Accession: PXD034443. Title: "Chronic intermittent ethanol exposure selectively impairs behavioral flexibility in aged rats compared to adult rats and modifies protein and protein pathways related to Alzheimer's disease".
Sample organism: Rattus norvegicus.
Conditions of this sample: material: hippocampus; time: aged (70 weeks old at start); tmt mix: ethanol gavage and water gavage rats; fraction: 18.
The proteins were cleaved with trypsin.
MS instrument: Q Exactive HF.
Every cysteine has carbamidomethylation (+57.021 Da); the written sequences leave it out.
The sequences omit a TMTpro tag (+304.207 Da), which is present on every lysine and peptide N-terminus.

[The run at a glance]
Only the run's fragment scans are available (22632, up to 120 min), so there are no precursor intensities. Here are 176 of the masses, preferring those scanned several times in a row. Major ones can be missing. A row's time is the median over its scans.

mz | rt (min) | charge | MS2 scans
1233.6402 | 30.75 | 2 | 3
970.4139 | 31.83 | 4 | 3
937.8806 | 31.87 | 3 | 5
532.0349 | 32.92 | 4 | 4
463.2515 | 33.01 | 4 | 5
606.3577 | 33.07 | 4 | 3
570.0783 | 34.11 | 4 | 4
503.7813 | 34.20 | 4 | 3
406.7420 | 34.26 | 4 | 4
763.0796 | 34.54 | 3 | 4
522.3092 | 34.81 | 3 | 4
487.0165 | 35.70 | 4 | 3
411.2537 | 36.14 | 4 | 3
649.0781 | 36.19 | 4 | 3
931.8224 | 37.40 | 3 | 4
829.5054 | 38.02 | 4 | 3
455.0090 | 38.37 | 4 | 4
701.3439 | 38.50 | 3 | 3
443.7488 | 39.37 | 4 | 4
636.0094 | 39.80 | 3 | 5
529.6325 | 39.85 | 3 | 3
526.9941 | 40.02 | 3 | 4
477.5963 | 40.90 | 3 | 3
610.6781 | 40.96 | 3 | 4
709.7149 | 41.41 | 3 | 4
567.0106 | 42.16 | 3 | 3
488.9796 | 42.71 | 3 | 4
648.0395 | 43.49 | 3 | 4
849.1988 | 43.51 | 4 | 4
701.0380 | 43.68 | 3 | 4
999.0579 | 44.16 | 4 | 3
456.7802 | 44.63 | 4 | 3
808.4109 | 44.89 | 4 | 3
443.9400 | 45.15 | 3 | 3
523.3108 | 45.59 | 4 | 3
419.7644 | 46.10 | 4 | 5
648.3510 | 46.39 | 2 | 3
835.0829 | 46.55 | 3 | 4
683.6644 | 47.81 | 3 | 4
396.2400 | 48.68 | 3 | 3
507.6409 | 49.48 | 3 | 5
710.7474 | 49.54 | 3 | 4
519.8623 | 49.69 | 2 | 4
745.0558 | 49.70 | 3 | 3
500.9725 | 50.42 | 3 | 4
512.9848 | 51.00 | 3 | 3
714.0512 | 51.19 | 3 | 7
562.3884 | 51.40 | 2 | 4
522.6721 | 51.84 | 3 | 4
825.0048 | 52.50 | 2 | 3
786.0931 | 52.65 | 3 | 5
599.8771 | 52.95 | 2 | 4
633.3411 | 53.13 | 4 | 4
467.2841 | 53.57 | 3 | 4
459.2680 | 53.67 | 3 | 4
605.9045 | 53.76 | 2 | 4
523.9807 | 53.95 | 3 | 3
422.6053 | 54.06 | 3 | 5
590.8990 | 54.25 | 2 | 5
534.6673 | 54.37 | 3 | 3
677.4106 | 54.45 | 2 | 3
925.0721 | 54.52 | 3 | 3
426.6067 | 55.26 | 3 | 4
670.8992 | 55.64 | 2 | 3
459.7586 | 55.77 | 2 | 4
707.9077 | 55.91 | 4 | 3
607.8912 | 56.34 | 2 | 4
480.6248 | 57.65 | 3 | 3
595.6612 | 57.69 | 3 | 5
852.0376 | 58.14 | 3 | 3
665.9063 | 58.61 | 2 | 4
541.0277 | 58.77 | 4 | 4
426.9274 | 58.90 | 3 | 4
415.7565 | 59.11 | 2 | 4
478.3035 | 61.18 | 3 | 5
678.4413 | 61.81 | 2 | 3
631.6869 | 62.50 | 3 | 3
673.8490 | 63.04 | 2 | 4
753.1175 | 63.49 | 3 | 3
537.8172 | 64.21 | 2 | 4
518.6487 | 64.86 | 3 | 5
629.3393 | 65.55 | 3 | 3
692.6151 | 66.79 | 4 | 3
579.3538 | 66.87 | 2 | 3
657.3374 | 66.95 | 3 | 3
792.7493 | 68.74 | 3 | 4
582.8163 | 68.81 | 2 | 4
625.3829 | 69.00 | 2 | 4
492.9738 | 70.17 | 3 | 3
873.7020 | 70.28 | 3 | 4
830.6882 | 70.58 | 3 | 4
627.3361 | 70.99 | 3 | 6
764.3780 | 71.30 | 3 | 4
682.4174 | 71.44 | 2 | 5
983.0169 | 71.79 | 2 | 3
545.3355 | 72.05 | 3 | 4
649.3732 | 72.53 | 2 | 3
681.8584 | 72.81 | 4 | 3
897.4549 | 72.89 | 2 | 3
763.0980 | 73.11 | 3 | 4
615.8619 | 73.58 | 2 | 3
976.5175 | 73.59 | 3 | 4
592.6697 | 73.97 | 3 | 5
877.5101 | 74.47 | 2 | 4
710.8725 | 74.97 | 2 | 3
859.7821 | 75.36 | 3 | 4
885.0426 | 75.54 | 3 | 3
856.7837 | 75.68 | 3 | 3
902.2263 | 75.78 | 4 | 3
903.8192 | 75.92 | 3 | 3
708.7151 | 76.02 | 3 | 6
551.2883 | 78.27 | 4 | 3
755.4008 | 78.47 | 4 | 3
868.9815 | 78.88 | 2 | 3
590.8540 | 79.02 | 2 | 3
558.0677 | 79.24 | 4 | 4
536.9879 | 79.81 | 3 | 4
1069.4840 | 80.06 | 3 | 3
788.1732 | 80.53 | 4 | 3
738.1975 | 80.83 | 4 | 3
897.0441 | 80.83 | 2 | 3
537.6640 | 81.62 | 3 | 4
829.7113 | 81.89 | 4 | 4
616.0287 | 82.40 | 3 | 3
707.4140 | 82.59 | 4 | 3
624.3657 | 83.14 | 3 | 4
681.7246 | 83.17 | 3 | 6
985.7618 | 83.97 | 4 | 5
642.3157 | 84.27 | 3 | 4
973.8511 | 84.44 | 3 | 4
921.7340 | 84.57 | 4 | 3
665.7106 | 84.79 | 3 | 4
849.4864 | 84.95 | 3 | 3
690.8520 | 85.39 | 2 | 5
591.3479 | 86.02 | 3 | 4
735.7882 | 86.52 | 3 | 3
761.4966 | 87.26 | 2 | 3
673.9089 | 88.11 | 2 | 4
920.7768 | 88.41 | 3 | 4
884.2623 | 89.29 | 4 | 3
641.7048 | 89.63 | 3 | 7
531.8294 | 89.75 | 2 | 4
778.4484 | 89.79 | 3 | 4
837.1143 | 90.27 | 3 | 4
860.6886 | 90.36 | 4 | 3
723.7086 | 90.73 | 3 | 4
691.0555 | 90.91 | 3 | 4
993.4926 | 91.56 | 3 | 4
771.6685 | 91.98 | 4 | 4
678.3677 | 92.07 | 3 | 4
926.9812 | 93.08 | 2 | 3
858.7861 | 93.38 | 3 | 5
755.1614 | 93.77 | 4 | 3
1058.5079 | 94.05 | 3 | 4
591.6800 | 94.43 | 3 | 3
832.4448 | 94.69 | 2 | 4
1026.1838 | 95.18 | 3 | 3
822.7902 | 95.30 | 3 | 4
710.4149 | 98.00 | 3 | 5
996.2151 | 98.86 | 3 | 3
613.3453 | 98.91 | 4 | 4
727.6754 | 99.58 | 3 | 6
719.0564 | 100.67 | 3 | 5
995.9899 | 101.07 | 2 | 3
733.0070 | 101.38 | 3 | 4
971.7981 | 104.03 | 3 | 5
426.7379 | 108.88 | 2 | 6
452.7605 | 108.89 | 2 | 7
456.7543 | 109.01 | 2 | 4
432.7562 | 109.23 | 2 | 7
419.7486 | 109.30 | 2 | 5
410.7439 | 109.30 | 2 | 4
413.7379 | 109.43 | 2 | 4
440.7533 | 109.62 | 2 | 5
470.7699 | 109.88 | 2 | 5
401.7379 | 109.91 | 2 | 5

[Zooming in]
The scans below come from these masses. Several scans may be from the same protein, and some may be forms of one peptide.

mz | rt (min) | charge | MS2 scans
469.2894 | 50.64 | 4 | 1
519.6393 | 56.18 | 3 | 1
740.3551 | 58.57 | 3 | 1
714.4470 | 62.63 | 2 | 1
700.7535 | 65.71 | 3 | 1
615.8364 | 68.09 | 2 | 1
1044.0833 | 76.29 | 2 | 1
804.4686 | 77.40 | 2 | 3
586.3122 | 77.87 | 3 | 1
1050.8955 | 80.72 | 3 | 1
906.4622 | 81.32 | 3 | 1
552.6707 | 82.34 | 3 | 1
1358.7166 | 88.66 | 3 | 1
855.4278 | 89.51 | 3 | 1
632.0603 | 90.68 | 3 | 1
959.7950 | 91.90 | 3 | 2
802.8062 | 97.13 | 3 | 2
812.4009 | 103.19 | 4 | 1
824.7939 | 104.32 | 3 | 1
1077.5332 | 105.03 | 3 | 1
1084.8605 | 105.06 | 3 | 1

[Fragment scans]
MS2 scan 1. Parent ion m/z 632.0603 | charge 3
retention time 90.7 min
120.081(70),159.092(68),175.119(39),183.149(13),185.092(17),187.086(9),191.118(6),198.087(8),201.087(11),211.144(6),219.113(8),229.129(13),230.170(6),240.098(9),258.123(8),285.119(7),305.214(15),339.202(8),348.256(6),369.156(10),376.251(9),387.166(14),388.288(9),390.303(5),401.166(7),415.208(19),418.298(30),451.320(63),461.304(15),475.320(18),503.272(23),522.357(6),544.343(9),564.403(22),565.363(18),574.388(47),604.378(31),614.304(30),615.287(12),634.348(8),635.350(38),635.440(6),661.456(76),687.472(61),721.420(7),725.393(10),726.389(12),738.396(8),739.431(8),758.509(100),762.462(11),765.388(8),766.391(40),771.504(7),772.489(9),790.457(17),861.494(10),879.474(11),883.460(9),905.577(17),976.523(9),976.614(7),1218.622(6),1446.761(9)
Labelled peaks: 451.320: y1 +K | 564.403: y2 +I | 661.456: y3 +P | 461.304: b2 +GV | 574.388: b3 +L | 687.472: b4 +L | 758.509: b5 +A | 905.577: b6 +F | 976.614: b7 +A | 771.504: y4-H2O | 772.489: y4-NH3 | 339.202: internal-QPI | 120.081: immonium F | 305.214: tag ion
Top candidate: GVLLAFAEQPIK, probability 0.99
Looks chimeric with: LWWADQNLAQLGTCNK/4 at m/z 632.34, with 565.363: y2 | 604.378: b2 | 725.393: y3 | 790.457: b3 | 861.494: b4 | 883.460: y5 | 976.523: b5 | 1218.622: b7

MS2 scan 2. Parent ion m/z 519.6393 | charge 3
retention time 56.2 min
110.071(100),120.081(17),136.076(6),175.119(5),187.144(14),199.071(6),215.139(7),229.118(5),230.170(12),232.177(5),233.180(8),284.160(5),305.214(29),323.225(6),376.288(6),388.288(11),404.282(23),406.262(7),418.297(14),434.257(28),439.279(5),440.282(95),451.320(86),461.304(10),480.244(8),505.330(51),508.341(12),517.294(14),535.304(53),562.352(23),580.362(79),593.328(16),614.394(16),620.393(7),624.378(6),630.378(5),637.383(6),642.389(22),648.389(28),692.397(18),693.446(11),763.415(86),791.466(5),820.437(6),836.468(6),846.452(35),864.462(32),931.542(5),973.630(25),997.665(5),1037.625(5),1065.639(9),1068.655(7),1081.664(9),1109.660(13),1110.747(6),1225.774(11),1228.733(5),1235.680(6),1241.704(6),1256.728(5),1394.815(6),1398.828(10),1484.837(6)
Labelled peaks: 451.320: y1 +K | 580.362: y2 +E | 693.446: y3 +L | 434.257: b1 +E | 535.304: b2 +T | 648.389: b3 +L | 763.415: b4 +D | 864.462: b5 +T | 562.352: y2-H2O | 517.294: b2-H2O | 630.378: b3-H2O | 846.452: b5-H2O | 406.262: a1 | 620.393: a3 | 836.468: a5 | 187.144: internal-TL-CO | 215.139: internal-TL | 229.118: internal-LD | 305.214: tag ion
Top candidate: ETLDTLEK, probability 0.99

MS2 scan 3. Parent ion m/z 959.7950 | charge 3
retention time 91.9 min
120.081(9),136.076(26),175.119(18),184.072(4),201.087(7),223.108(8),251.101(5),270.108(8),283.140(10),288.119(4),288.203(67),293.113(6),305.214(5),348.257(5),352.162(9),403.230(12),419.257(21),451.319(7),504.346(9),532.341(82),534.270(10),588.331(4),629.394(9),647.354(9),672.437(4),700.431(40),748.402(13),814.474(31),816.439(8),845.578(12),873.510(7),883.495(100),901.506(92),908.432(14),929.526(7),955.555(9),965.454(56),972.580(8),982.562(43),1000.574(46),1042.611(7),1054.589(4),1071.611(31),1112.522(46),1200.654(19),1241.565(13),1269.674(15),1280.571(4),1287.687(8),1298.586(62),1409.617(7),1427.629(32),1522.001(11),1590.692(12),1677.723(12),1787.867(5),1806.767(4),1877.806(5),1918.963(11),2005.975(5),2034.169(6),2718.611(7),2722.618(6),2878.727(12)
Labelled peaks: 175.119: y1 +R | 288.203: y2 +L | 403.230: y3 +D | 534.270: y4 +M | 647.354: y5 +L | 748.402: y6 +T | 908.432: y7 +C | 965.454: y8 +G | 1112.522: y9 +F | 1241.565: y10 +E | 1298.586: y11 +G | 1427.629: y12 +E | 1590.692: y13 +Y | 1677.723: y14 +S | 1806.767: y15 +E | 1877.806: y16 +A | 419.257: b1 +N | 532.341: b2 +L | 629.394: b3 +P | 700.431: b4 +A | 814.474: b5 +N | 901.506: b6 +S | 1000.574: b7 +V | 1071.611: b8 +A | 1200.654: b9 +E | 1287.687: b10 +S | 1280.571: y11-H2O | 1409.617: y12-H2O | 883.495: b6-H2O | 982.562: b7-H2O | 1054.589: b8-NH3 | 1269.674: b10-H2O | 504.346: a2 | 672.437: a4 | 873.510: a6 | 972.580: a7 | 201.087: internal-AE | 223.108: internal-SY-CO | 251.101: internal-SY | 270.108: internal-AES-H2O | 283.140: internal-PAN | 288.119: internal-AES | 293.113: internal-YE | 120.081: immonium F | 136.076: immonium Y | 305.214: tag ion
Top candidate: NLPANSVAESYEGEFGCTLMDLR, probability 0.99

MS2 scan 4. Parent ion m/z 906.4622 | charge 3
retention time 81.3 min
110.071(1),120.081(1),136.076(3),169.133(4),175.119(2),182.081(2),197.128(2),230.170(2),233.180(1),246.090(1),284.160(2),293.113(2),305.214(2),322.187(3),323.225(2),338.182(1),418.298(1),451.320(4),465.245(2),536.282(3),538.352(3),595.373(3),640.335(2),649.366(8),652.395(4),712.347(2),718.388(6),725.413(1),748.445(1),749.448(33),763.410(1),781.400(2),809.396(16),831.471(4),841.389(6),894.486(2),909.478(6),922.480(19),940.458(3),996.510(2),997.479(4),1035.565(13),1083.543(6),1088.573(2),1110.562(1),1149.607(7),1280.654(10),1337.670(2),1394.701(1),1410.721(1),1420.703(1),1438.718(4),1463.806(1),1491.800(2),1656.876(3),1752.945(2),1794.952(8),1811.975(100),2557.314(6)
Labelled peaks: 451.320: y1 +K | 538.352: y2 +S | 595.373: y3 +G | 652.395: y4 +G | 749.448: y5 +P | 909.478: y6 +C | 996.510: y7 +S | 1083.543: y8 +S | 640.335: y10++ +PV | 465.245: b1 +C | 536.282: b2 +A | 649.366: b3 +L | 809.396: b4 +C | 922.480: b5 +L | 1035.565: b6 +I | 1149.607: b7 +N | 1280.654: b8 +M | 1337.670: b9 +G | 1438.718: b10 +T | 1420.703: b10-H2O | 781.400: a4 | 894.486: a5 | 1410.721: a10 | 169.133: internal-PV-CO | 197.128: internal-PV | 246.090: internal-NM | 284.160: internal-PVS | 305.214: tag ion
Top candidate: CALCLINMGTPVSSCPGGSK, probability 0.99

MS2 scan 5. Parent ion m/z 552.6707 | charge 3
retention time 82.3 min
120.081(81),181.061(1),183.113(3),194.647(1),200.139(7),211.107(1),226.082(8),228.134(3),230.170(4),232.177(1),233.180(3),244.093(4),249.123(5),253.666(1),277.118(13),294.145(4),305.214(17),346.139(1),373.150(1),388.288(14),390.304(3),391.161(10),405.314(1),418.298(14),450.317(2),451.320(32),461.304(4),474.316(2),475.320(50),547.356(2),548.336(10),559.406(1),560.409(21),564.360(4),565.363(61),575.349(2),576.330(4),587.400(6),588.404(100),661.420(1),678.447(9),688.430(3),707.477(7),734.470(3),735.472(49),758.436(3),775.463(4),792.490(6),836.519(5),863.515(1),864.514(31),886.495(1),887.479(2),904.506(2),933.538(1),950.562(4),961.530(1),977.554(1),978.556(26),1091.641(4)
Labelled peaks: 451.320: y1 +K | 565.363: y2 +N | 678.447: y3 +L | 792.490: y4 +N | 418.298: b1 +L | 475.320: b2 +G | 588.404: b3 +I | 735.472: b4 +F | 864.514: b5 +E | 978.556: b6 +N | 1091.641: b7 +L | 547.356: y2-H2O | 548.336: y2-NH3 | 661.420: y3-NH3 | 775.463: y4-NH3 | 904.506: y5-NH3 | 961.530: b6-NH3 | 390.304: a1 | 560.409: a3 | 707.477: a4 | 836.519: a5 | 950.562: a6 | 200.139: internal-NL-CO | 226.082: internal-EN-H2O | 228.134: internal-NL | 244.093: internal-EN | 249.123: internal-FE-CO | 277.118: internal-FE | 373.150: internal-FEN-H2O | 391.161: internal-FEN | 120.081: immonium F | 305.214: tag ion
Top candidate: LGIFENLNK, probability 0.99

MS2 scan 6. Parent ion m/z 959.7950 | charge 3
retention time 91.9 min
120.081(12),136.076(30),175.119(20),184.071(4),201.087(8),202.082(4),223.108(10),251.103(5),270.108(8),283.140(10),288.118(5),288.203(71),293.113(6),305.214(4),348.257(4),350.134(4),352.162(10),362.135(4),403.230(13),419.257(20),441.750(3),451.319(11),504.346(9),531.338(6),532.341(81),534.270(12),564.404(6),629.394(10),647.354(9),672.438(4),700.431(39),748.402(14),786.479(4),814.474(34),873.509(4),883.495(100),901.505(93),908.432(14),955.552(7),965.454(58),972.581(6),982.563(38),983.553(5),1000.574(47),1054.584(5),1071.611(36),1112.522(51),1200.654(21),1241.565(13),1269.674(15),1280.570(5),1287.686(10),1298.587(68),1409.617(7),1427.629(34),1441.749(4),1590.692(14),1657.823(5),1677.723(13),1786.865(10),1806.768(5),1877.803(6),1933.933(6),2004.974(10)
The same precursor as scan 3 and at about the same time. Shared peaks include that scan's y9, y10, y11, y12, y13, y14, y15 and y16.
Labelled peaks: 175.119: y1 +R | 288.203: y2 +L | 403.230: y3 +D | 534.270: y4 +M | 647.354: y5 +L | 748.402: y6 +T | 908.432: y7 +C | 965.454: y8 +G | 1112.522: y9 +F | 1241.565: y10 +E | 1298.587: y11 +G | 1427.629: y12 +E | 1590.692: y13 +Y | 1677.723: y14 +S | 1806.768: y15 +E | 1877.803: y16 +A | 419.257: b1 +N | 532.341: b2 +L | 629.394: b3 +P | 700.431: b4 +A | 814.474: b5 +N | 901.505: b6 +S | 1000.574: b7 +V | 1071.611: b8 +A | 1200.654: b9 +E | 1287.686: b10 +S | 1280.570: y11-H2O | 1409.617: y12-H2O | 883.495: b6-H2O | 982.563: b7-H2O | 983.553: b7-NH3 | 1054.584: b8-NH3 | 1269.674: b10-H2O | 504.346: a2 | 672.438: a4 | 786.479: a5 | 873.509: a6 | 972.581: a7 | 184.071: internal-NS-H2O | 201.087: internal-AE | 202.082: internal-NS | 223.108: internal-SY-CO | 251.103: internal-SY | 270.108: internal-AES-H2O | 283.140: internal-PAN | 288.118: internal-AES | 293.113: internal-YE | 350.134: internal-YEG | 120.081: immonium F | 136.076: immonium Y | 305.214: tag ion
Top candidate: NLPANSVAESYEGEFGCTLMDLR, probability 0.99

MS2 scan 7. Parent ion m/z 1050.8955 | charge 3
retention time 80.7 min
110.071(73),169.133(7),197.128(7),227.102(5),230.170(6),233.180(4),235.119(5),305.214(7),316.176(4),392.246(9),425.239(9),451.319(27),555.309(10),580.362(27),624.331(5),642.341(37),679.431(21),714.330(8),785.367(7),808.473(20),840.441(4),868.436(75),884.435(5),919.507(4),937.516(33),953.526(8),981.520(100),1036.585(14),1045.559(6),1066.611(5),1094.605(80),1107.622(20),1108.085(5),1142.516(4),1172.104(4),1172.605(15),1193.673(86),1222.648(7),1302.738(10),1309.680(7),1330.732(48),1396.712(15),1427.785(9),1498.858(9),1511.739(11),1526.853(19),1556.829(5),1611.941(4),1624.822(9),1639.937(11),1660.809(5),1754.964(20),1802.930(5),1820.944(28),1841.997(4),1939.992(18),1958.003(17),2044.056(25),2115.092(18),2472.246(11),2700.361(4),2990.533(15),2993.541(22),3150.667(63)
Labelled peaks: 451.319: y1 +K | 580.362: y2 +E | 679.431: y3 +V | 808.473: y4 +E | 937.516: y5 +E | 1036.585: y6 +V | 1107.622: y7 +A | 1222.648: y8 +D | 1309.680: y9 +S | 1396.712: y10 +S | 1511.739: y11 +D | 1624.822: y12 +L | 1820.944: y14 +PV | 1958.003: y15 +H | 392.246: b1 +S | 555.309: b2 +Y | 642.341: b3 +S | 868.436: b5 +PE | 981.520: b6 +L | 1094.605: b7 +I | 1193.673: b8 +V | 1330.732: b9 +H | 1427.785: b10 +P | 1526.853: b11 +V | 1639.937: b12 +L | 1754.964: b13 +D | 1841.997: b14 +S | 2044.056: b16 +SD | 2115.092: b17 +A | 1172.104: b19++ +VE | 2472.246: b20 +E | 2700.361: b22 +VE | 919.507: y5-H2O | 1802.930: y14-H2O | 1939.992: y15-H2O | 624.331: b3-H2O | 840.441: a5 | 953.526: a6 | 1066.611: a7 | 1302.738: a9 | 1498.858: a11 | 1611.941: a12 | 3150.667: p | 169.133: internal-PV-CO | 197.128: internal-PV | 227.102: internal-PE | 235.119: internal-HP | 425.239: internal-PVLD | 110.071: immonium H | 305.214: tag ion
Top candidate: SYSPELIVHPVLDSSDAVEEVEK, probability 0.99

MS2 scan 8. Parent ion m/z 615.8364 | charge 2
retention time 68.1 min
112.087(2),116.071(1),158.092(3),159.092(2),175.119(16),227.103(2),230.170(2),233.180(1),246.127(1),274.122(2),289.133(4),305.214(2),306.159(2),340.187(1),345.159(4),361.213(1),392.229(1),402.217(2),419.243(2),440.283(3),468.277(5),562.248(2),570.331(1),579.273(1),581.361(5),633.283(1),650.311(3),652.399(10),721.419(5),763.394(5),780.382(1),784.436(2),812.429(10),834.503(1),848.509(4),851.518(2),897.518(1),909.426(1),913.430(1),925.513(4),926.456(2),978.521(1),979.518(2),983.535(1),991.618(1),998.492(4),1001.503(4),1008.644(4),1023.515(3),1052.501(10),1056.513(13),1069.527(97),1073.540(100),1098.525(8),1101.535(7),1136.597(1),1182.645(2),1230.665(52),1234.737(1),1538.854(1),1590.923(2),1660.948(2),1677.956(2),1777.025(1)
Labelled peaks: 175.119: y1 +R | 306.159: y2 +M | 419.243: y3 +L | 579.273: y4 +C | 650.311: y5 +A | 763.394: y6 +L | 468.277: b1 +Y | 581.361: b2 +L | 652.399: b3 +A | 812.429: b4 +C | 925.513: b5 +L | 158.092: y1-NH3 | 289.133: y2-NH3 | 402.217: y3-NH3 | 562.248: y4-NH3 | 633.283: y5-NH3 | 440.283: a1 | 784.436: a4 | 897.518: a5 | 1230.665: p | 112.087: immonium R-NH3 | 305.214: tag ion
Top candidate: YLACLMR, probability 0.99

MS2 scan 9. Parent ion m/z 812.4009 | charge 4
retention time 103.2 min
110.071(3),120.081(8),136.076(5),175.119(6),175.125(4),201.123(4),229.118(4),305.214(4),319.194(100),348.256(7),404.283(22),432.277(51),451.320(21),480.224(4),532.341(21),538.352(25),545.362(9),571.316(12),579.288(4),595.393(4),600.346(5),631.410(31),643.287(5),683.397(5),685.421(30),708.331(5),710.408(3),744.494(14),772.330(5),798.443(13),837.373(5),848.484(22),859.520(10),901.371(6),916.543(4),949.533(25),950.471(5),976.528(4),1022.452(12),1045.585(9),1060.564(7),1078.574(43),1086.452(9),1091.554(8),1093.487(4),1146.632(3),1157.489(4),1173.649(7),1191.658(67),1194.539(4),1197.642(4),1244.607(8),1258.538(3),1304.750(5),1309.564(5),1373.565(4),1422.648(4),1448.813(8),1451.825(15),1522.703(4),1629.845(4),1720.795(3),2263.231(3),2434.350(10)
Labelled peaks: 175.119: y1 +R | 480.224: y4 +SAM(ox) | 643.287: y5 +Y | 772.330: y6 +E | 901.371: y7 +E | 1086.452: y9 +GQ | 1157.489: y10 +A | 1258.538: y11 +T | 1373.565: y12 +D | 1194.539: y21++ | 532.341: b2 +QV | 631.410: b3 +V | 744.494: b4 +I | 859.520: b5 +D | 916.543: b6 +G | 1045.585: b7 +E | 1146.632: b8 +T | 579.288: y5-CH4SO | 708.331: y6-CH4SO | 837.373: y7-CH4SO | 1022.452: y9-CH4SO | 1093.487: y10-CH4SO | 1309.564: y12-CH4SO | 1422.648: y13-CH4SO | 1629.845: b12-H2O | 136.076: immonium Y | 305.214: tag ion
Top candidate: QVVIDGETCLLDILDTAGQEEYSAM(ox)R, probability 0.98

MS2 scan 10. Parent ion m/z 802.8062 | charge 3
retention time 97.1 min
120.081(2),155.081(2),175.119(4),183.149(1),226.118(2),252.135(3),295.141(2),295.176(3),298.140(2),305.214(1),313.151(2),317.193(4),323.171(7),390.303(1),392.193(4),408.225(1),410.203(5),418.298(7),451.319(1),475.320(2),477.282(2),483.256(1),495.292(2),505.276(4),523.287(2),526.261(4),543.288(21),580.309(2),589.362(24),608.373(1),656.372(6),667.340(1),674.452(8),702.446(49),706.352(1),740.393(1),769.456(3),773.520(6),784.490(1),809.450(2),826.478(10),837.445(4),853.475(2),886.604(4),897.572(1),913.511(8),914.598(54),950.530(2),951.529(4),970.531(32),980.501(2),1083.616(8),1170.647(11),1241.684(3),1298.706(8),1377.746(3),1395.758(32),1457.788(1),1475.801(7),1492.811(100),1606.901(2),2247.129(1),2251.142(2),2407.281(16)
Labelled peaks: 175.119: y1 +R | 317.193: y3 +AA | 543.288: y5 +PE | 656.372: y6 +I | 769.456: y7 +L | 826.478: y8 +G | 913.511: y9 +S | 970.531: y10 +G | 1083.616: y11 +L | 1170.647: y12 +S | 1241.684: y13 +A | 1298.706: y14 +G | 1395.758: y15 +P | 1492.811: y16 +P | 418.298: b1 +I | 475.320: b2 +G | 589.362: b3 +N | 702.446: b4 +L | 914.598: b6 +VL | 526.261: y5-NH3 | 809.450: y8-NH3 | 1377.746: y15-H2O | 784.490: b5-NH3 | 897.572: b6-NH3 | 390.303: a1 | 674.452: a4 | 886.604: a6 | 155.081: internal-PG | 226.118: internal-PGA | 252.135: internal-PPG | 298.140: internal-PEA | 313.151: internal-PGAS | 323.171: internal-PPGA | 410.203: internal-PPGAS | 483.256: internal-PGASLG | 523.287: internal-PPGASL | 305.214: tag ion
Top candidate: IGNLVLPPGASLGSGLIPEAAR, probability 0.99

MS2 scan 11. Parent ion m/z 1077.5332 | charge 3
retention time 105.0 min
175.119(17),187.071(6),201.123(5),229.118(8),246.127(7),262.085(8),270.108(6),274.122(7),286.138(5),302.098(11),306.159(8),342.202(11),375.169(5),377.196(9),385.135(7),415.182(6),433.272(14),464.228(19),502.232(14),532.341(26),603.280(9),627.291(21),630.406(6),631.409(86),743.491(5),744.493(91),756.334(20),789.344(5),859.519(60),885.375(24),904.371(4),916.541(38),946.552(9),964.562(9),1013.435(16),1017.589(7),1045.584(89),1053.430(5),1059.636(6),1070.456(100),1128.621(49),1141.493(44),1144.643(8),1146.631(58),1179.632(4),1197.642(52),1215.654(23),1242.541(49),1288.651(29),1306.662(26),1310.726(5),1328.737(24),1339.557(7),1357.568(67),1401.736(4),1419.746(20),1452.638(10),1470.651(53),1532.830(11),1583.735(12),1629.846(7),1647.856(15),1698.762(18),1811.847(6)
Relative to scan 9, this peptide measures about 16.00 Da lighter. Recurring here: that scan's b2, b3, b4, b5, b6, b7, b8 and y1. Moved by the same mass: scan 9's y4 to 464.228, y5 to 627.291, y6 to 756.334, y7 to 885.375, y9 to 1070.456.
Labelled peaks: 175.119: y1 +R | 306.159: y2 +M | 377.196: y3 +A | 464.228: y4 +S | 627.291: y5 +Y | 756.334: y6 +E | 885.375: y7 +E | 1013.435: y8 +Q | 1070.456: y9 +G | 1141.493: y10 +A | 1242.541: y11 +T | 1357.568: y12 +D | 1470.651: y13 +L | 1583.735: y14 +I | 1698.762: y15 +D | 1811.847: y16 +L | 433.272: b1 +Q | 532.341: b2 +V | 631.409: b3 +V | 744.493: b4 +I | 859.519: b5 +D | 916.541: b6 +G | 1045.584: b7 +E | 1146.631: b8 +T | 1306.662: b9 +C | 1419.746: b10 +L | 1532.830: b11 +L | 1647.856: b12 +D | 1053.430: y9-NH3 | 1339.557: y12-H2O | 1452.638: y13-H2O | 1128.621: b8-H2O | 1288.651: b9-H2O | 1401.736: b10-H2O | 1629.846: b12-H2O | 1017.589: a7 | 187.071: internal-GE | 201.123: internal-ID-CO | 229.118: internal-ID | 246.127: internal-CL-CO | 262.085: internal-TC | 274.122: internal-CL | 286.138: internal-IDG | 302.098: internal-DGE | 342.202: internal-LLD | 375.169: internal-TCL | 415.182: internal-IDGE | 502.232: internal-CLLD
Top candidate: QVVIDGETCLLDILDTAGQEEYSAMR, probability 0.99

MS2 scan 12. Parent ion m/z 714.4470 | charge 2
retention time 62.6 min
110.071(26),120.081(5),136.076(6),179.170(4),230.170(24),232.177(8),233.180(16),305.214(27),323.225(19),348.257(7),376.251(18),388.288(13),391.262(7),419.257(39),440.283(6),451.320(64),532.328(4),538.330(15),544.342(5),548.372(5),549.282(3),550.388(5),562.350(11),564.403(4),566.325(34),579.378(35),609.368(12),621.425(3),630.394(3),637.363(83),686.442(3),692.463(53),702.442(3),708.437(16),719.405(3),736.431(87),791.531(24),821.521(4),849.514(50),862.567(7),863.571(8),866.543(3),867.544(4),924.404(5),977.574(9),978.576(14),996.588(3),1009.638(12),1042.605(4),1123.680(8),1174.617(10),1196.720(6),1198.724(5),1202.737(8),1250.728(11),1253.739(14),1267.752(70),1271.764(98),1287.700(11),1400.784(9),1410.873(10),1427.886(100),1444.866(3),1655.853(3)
Labelled peaks: 451.320: y1 +K | 579.378: y2 +Q | 692.463: y3 +L | 791.531: y4 +V | 862.567: y5 +A | 1009.638: y6 +F | 419.257: b1 +N | 566.325: b2 +F | 637.363: b3 +A | 736.431: b4 +V | 849.514: b5 +L | 977.574: b6 +Q | 562.350: y2-NH3 | 719.405: b4-NH3 | 391.262: a1 | 538.330: a2 | 609.368: a3 | 708.437: a4 | 821.521: a5 | 1427.886: p | 120.081: immonium F | 305.214: tag ion
Top candidate: NFAVLQK, probability 0.99

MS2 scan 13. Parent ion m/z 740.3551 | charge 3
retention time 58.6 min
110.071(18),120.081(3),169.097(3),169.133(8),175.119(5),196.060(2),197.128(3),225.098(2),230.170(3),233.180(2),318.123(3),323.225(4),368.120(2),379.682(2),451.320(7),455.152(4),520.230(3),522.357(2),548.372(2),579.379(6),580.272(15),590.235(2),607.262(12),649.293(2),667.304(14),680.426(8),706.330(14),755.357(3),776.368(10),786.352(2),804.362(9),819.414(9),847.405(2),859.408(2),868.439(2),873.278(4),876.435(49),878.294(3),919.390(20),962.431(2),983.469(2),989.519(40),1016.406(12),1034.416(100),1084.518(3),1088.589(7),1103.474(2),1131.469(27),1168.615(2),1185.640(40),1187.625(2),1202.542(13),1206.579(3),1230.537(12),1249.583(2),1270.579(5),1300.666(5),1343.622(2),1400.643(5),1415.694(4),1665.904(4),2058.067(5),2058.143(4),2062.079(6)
Labelled peaks: 175.119: y1 +R | 520.230: y4 +GQC | 607.262: y5 +S | 706.330: y6 +V | 819.414: y7 +L | 876.435: y8 +G | 989.519: y9 +L | 1088.589: y10 +V | 1185.640: y11 +P | 1300.666: y12 +D | 1415.694: y13 +D | 580.272: b2 +CD | 667.304: b3 +S | 804.362: b4 +H | 919.390: b5 +D | 1034.416: b6 +D | 1131.469: b7 +P | 1230.537: b8 +V | 1343.622: b9 +L | 1400.643: b10 +G | 318.123: y2-NH3 | 590.235: y5-NH3 | 859.408: y8-NH3 | 1168.615: y11-NH3 | 649.293: b3-H2O | 786.352: b4-H2O | 1016.406: b6-H2O | 776.368: a4 | 1103.474: a7 | 1202.542: a8 | 169.133: internal-PV-CO | 197.128: internal-PV | 225.098: internal-SH | 368.120: internal-HDD | 455.152: internal-DSHD | 110.071: immonium H
Top candidate: CDSHDDPVLGLVSGQCR, probability 0.99

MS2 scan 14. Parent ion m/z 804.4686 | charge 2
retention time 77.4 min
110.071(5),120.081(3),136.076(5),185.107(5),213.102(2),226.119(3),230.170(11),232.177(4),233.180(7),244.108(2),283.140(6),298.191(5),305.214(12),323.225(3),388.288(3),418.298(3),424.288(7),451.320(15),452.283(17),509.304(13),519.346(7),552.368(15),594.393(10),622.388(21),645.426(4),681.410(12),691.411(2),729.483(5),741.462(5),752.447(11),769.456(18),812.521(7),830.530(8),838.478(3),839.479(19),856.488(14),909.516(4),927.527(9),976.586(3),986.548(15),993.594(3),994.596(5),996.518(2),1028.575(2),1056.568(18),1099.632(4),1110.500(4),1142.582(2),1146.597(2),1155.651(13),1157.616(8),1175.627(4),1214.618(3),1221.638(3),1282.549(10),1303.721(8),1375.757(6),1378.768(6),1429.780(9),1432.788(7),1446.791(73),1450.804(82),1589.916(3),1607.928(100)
Labelled peaks: 451.320: y1 +K | 552.368: y2 +T | 681.410: y3 +E | 752.447: y4 +A | 839.479: y5 +S | 986.548: y6 +F | 1099.632: y7 +L | 452.283: b1 +F | 509.304: b2 +G | 622.388: b3 +L | 769.456: b4 +F | 856.488: b5 +S | 927.527: b6 +A | 1056.568: b7 +E | 1157.616: b8 +T | 838.478: b5-H2O | 909.516: b6-H2O | 424.288: a1 | 594.393: a3 | 741.462: a4 | 1028.575: a7 | 1607.928: p | 120.081: immonium F | 305.214: tag ion
Top candidate: FGLFSAETK, probability 0.99

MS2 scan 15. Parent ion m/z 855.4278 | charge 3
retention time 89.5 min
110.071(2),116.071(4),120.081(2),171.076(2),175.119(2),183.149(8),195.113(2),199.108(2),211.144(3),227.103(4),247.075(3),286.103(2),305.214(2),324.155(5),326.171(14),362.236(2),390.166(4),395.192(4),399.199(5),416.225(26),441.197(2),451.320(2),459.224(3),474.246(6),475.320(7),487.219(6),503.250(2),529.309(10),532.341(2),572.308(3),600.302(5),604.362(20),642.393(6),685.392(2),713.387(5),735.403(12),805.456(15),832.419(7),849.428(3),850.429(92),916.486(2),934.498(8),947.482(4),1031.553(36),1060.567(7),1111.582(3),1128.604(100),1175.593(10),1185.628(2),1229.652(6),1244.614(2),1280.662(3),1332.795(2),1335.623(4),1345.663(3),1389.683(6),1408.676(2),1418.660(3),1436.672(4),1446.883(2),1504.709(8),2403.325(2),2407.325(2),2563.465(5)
Labelled peaks: 175.119: y1 +R | 416.225: y4 +PGS | 529.309: y5 +L | 642.393: y6 +I | 805.456: y7 +Y | 934.498: y8 +E | 1031.553: y9 +P | 1128.604: y10 +P | 1229.652: y11 +T | 1389.683: y12 +C | 1504.709: y13 +D | 362.236: b1 +G | 475.320: b2 +L | 604.362: b3 +E | 735.403: b4 +M | 850.429: b5 +D | 947.482: b6 +P | 1060.567: b7 +I | 1175.593: b8 +D | 1335.623: b9 +C | 1436.672: b10 +T | 399.199: y4-NH3 | 916.486: y8-H2O | 1111.582: y10-NH3 | 832.419: b5-H2O | 1418.660: b10-H2O | 1408.676: a10 | 849.428: p-H2O+++ | 183.149: internal-PI-CO | 195.113: internal-PP | 199.108: internal-TP | 211.144: internal-PI | 227.103: internal-PE | 247.075: internal-MD | 324.155: internal-PPE | 326.171: internal-DPI | 390.166: internal-PEY | 441.197: internal-DPID | 487.219: internal-PPEY | 503.250: internal-PEYI | 600.302: internal-PPEYI | 713.387: internal-PPEYIL | 305.214: tag ion
Top candidate: GLEMDPIDCTPPEYILPGSR, probability 0.99

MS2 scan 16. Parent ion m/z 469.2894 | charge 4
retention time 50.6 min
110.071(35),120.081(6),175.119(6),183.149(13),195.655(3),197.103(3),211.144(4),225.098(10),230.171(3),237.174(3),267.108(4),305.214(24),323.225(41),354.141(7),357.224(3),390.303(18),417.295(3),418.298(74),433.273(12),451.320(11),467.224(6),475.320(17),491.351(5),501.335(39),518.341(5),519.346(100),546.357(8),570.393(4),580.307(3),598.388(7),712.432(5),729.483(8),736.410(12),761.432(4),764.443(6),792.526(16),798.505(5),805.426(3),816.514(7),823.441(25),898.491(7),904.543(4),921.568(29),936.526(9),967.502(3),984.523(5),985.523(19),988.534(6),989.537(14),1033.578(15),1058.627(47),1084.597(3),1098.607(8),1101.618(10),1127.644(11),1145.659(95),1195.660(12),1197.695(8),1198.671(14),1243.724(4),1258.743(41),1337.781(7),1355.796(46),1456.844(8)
Labelled peaks: no ion series assigned
Top candidate: no peptide assigned

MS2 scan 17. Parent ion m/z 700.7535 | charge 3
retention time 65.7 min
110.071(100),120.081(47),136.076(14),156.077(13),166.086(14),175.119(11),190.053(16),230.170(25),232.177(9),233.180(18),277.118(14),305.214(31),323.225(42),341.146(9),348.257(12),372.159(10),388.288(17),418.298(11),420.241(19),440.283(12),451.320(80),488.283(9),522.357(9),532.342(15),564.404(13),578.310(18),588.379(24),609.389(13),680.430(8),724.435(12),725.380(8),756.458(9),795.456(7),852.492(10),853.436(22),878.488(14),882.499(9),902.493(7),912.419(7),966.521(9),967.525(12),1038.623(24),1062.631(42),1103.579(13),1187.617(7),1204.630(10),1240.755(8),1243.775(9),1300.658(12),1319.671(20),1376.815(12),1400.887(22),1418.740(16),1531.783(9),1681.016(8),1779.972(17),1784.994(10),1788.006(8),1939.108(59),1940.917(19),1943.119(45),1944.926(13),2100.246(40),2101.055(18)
Labelled peaks: 451.320: y1 +K | 564.404: y2 +L | 724.435: y3 +C | 852.492: y4 +Q | 1062.631: y6 +PL | 1681.016: y8 +WK | 420.241: b1 +D | 1038.623: b3 +WK | 1376.815: b6 +PLQ | 2100.246: p | 305.214: tag ion
Top candidate: DWKPLQCLK, probability 0.99

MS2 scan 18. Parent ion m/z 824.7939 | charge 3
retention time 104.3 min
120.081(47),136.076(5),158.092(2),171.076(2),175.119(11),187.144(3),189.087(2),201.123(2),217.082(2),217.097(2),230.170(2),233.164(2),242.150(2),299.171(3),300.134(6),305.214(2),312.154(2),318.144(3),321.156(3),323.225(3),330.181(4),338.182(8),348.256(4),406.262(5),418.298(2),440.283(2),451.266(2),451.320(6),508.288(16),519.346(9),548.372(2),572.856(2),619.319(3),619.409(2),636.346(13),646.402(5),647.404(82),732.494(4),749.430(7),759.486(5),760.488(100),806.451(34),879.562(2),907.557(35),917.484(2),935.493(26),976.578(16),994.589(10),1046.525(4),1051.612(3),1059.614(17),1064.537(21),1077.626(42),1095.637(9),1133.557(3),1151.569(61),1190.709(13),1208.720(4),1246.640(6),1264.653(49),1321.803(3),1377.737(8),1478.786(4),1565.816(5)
Labelled peaks: 175.119: y1 +R | 338.182: y2 +Y | 451.266: y3 +L | 508.288: y4 +G | 636.346: y5 +Q | 749.430: y6 +I | 806.451: y7 +G | 935.493: y8 +E | 1064.537: y9 +E | 1151.569: y10 +S | 1264.653: y11 +L | 1377.737: y12 +I | 1478.786: y13 +T | 1565.816: y14 +S | 406.262: b1 +T | 519.346: b2 +L | 647.404: b3 +Q | 760.488: b4 +I | 907.557: b5 +F | 994.589: b6 +S | 1095.637: b7 +T | 1208.720: b8 +I | 1321.803: b9 +L | 158.092: y1-NH3 | 321.156: y2-NH3 | 619.319: y5-NH3 | 917.484: y8-H2O | 1046.525: y9-H2O | 1133.557: y10-H2O | 1246.640: y11-H2O | 976.578: b6-H2O | 1077.626: b7-H2O | 1190.709: b8-H2O | 619.409: a3 | 732.494: a4 | 879.562: a5 | 171.076: internal-ST-H2O | 189.087: internal-ST | 201.123: internal-LS | 217.082: internal-SE | 242.150: internal-LQ | 299.171: internal-GIQ | 120.081: immonium F | 136.076: immonium Y | 305.214: tag ion
Top candidate: TLQIFSTILSEEGIQGLYR, probability 0.99

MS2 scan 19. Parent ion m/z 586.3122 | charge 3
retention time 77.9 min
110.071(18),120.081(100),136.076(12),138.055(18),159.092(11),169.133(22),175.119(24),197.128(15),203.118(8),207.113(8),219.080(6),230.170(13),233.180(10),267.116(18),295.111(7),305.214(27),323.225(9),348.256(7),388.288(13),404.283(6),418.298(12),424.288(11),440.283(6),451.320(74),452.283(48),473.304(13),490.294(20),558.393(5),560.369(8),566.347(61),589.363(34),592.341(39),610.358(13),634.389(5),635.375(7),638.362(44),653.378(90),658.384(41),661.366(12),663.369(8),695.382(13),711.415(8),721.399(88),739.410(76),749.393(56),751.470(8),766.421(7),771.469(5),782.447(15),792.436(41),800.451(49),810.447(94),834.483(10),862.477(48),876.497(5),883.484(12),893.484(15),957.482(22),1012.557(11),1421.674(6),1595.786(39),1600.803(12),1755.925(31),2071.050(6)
Labelled peaks: 451.320: y1 +K | 566.347: y2 +D | 653.378: y3 +S | 800.451: y4 +F | 452.283: b1 +F | 638.362: b2 +W | 739.410: b3 +T | 810.447: b4 +A | 957.482: b5 +M(ox) | 883.484: y5-CH4SO | 721.399: b3-H2O | 792.436: b4-H2O | 893.484: b5-CH4SO | 424.288: a1 | 711.415: a3 | 782.447: a4 | 219.080: internal-AM(ox) | 267.116: internal-M(ox)F-CO | 295.111: internal-M(ox)F | 120.081: immonium F | 159.092: immonium W | 305.214: tag ion
Top candidate: FWTAM(ox)FSDK, probability 0.99

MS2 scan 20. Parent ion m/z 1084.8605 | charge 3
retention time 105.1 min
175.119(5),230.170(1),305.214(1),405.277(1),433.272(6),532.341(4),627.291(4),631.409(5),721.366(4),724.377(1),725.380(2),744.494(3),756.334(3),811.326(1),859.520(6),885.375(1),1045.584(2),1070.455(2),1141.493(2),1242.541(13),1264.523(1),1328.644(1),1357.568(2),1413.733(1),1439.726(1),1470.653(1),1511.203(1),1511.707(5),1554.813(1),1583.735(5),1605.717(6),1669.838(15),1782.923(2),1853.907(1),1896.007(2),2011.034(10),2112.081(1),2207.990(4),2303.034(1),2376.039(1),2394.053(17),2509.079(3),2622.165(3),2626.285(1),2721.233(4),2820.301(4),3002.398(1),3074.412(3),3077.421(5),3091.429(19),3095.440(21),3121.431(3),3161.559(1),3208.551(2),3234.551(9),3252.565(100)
Labelled peaks: no ion series assigned
Top candidate: no reliable match

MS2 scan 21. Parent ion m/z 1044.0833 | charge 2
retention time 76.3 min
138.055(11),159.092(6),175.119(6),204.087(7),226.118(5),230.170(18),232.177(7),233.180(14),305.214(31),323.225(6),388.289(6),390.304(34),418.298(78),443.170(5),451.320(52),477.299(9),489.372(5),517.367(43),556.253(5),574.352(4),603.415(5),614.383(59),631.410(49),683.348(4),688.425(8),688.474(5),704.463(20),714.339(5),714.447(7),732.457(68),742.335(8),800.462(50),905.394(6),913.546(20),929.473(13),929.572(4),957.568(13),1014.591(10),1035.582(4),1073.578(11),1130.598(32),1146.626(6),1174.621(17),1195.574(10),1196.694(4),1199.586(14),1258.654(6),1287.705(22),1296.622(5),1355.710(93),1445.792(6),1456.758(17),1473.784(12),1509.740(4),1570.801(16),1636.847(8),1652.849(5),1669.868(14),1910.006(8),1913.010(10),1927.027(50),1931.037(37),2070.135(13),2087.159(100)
Labelled peaks: 451.320: y1 +K | 614.383: y2 +Y | 800.462: y3 +W | 913.546: y4 +L | 1073.578: y5 +C | 1130.598: y6 +G | 1258.654: y7 +Q | 1355.710: y8 +P | 1456.758: y9 +T | 1570.801: y10 +N | 1669.868: y11 +V | 418.298: b1 +I | 517.367: b2 +V | 631.410: b3 +N | 732.457: b4 +T | 957.568: b6 +PQ | 1014.591: b7 +G | 1174.621: b8 +C | 1287.705: b9 +L | 1473.784: b10 +W | 1636.847: b11 +Y | 1652.849: y11-NH3 | 714.447: b4-H2O | 390.304: a1 | 489.372: a2 | 603.415: a3 | 704.463: a4 | 929.572: a6 | 1146.626: a8 | 1445.792: a10 | 2087.159: p | 226.118: internal-PQ | 443.170: internal-PQGC | 556.253: internal-PQGCL | 742.335: internal-PQGCLW | 159.092: immonium W | 305.214: tag ion
Top candidate: IVNTPQGCLWYK, probability 0.99

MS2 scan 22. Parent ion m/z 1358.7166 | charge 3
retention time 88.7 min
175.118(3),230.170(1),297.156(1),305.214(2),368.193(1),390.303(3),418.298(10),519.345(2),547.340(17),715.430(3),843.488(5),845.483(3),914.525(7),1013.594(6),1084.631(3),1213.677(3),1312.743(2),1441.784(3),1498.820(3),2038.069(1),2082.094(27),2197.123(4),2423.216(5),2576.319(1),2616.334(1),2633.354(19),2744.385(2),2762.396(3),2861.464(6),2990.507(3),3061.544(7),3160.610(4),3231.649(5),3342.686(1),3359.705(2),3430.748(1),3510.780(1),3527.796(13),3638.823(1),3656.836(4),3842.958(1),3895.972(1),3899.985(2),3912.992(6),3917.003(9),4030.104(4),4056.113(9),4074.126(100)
Labelled peaks: 175.118: y1 +R | 845.483: y7 | 1498.820: y13 | 2082.094: y17 | 2197.123: y18 +D | 2423.216: y20 +PE | 2633.354: y22 +PL | 2762.396: y23 +E | 2861.464: y24 +V | 2990.507: y25 +E | 3061.544: y26 +A | 3160.610: y27 +V | 3231.649: y28 +A | 3359.705: y29 +Q | 3430.748: y30 +A | 3527.796: y31 +P | 3656.836: y32 +E | 418.298: b1 +I | 547.340: b2 +E | 715.430: b4 +PA | 843.488: b5 +Q | 914.525: b6 +A | 1013.594: b7 +V | 1084.631: b8 +A | 1213.677: b9 +E | 1312.743: b10 +V | 1441.784: b11 +E | 2576.319: b20 | 2616.334: y22-NH3 | 2744.385: y23-H2O | 3342.686: y29-NH3 | 3510.780: y31-NH3 | 3638.823: y32-H2O | 390.303: a1 | 519.345: a2 | 4074.126: p | 297.156: internal-PAQ | 368.193: internal-PAQA | 305.214: tag ion
Top candidate: IEPAQAVAEVEPLPEDYYTRPVNLTEVTTLQQR, probability 0.99

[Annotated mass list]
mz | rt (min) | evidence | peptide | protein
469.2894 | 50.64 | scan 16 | no label | -
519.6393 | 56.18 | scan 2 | ETLDTLEK | Nrdc
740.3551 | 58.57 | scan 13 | CDSHDDPVLGLVSGQCR | Lamb2
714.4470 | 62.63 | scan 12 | NFAVLQK | Cluh
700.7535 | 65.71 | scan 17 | DWKPLQCLK | Cluh
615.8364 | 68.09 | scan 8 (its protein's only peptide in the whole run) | YLACLMR | Ndufb9 (rests on one peptide)
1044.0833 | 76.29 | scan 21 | IVNTPQGCLWYK | Nrdc
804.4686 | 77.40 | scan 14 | FGLFSAETK | Pi4ka
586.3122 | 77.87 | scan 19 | FWTAM(ox)FSDK | Pi4ka
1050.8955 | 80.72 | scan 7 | SYSPELIVHPVLDSSDAVEEVEK | Naxd
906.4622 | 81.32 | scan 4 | CALCLINMGTPVSSCPGGSK | Mios
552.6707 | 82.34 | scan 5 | LGIFENLNK | Mtmr1
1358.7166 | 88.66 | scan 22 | IEPAQAVAEVEPLPEDYYTRPVNLTEVTTLQQR | Dctn4
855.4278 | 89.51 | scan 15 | GLEMDPIDCTPPEYILPGSR | Cluh
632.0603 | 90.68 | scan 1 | GVLLAFAEQPIK | Fggy
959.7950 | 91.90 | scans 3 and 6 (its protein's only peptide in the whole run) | NLPANSVAESYEGEFGCTLMDLR | Atp2b4 (rests on one peptide)
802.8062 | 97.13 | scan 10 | IGNLVLPPGASLGSGLIPEAAR | Fggy
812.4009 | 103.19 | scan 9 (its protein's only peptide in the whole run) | QVVIDGETCLLDILDTAGQEEYSAM(ox)R | Hras (or a close relative) (rests on one peptide)
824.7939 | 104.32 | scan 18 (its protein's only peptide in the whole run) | TLQIFSTILSEEGIQGLYR | Slc25a26 (rests on one peptide)
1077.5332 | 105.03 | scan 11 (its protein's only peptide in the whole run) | QVVIDGETCLLDILDTAGQEEYSAMR | Hras (or a close relative) (rests on one peptide)
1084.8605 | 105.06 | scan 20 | no label | -

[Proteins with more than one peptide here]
- Scans 1 and 10: 2 peptides of FGGY carbohydrate kinase domain-containing protein (Fggy, F1LSP9). These scans cover residues 62-73 and 254-275 of its 582 residues.
- Scans 2 and 21: 2 peptides of Nardilysin (Nrdc, P47245). These scans cover residues 398-405 and 694-705 of its 1161 residues.
- Scans 12, 15 and 17: 3 peptides of Clustered mitochondria protein homolog (Cluh, A0A0U1RRV5). These scans cover residues 214-233, 246-254 and 334-340 of its 1349 residues.
- Scans 14 and 19: 2 peptides of Phosphatidylinositol 4-kinase alpha (Pi4ka, O08662). These scans cover residues 1258-1266 and 1404-1412 of its 2096 residues.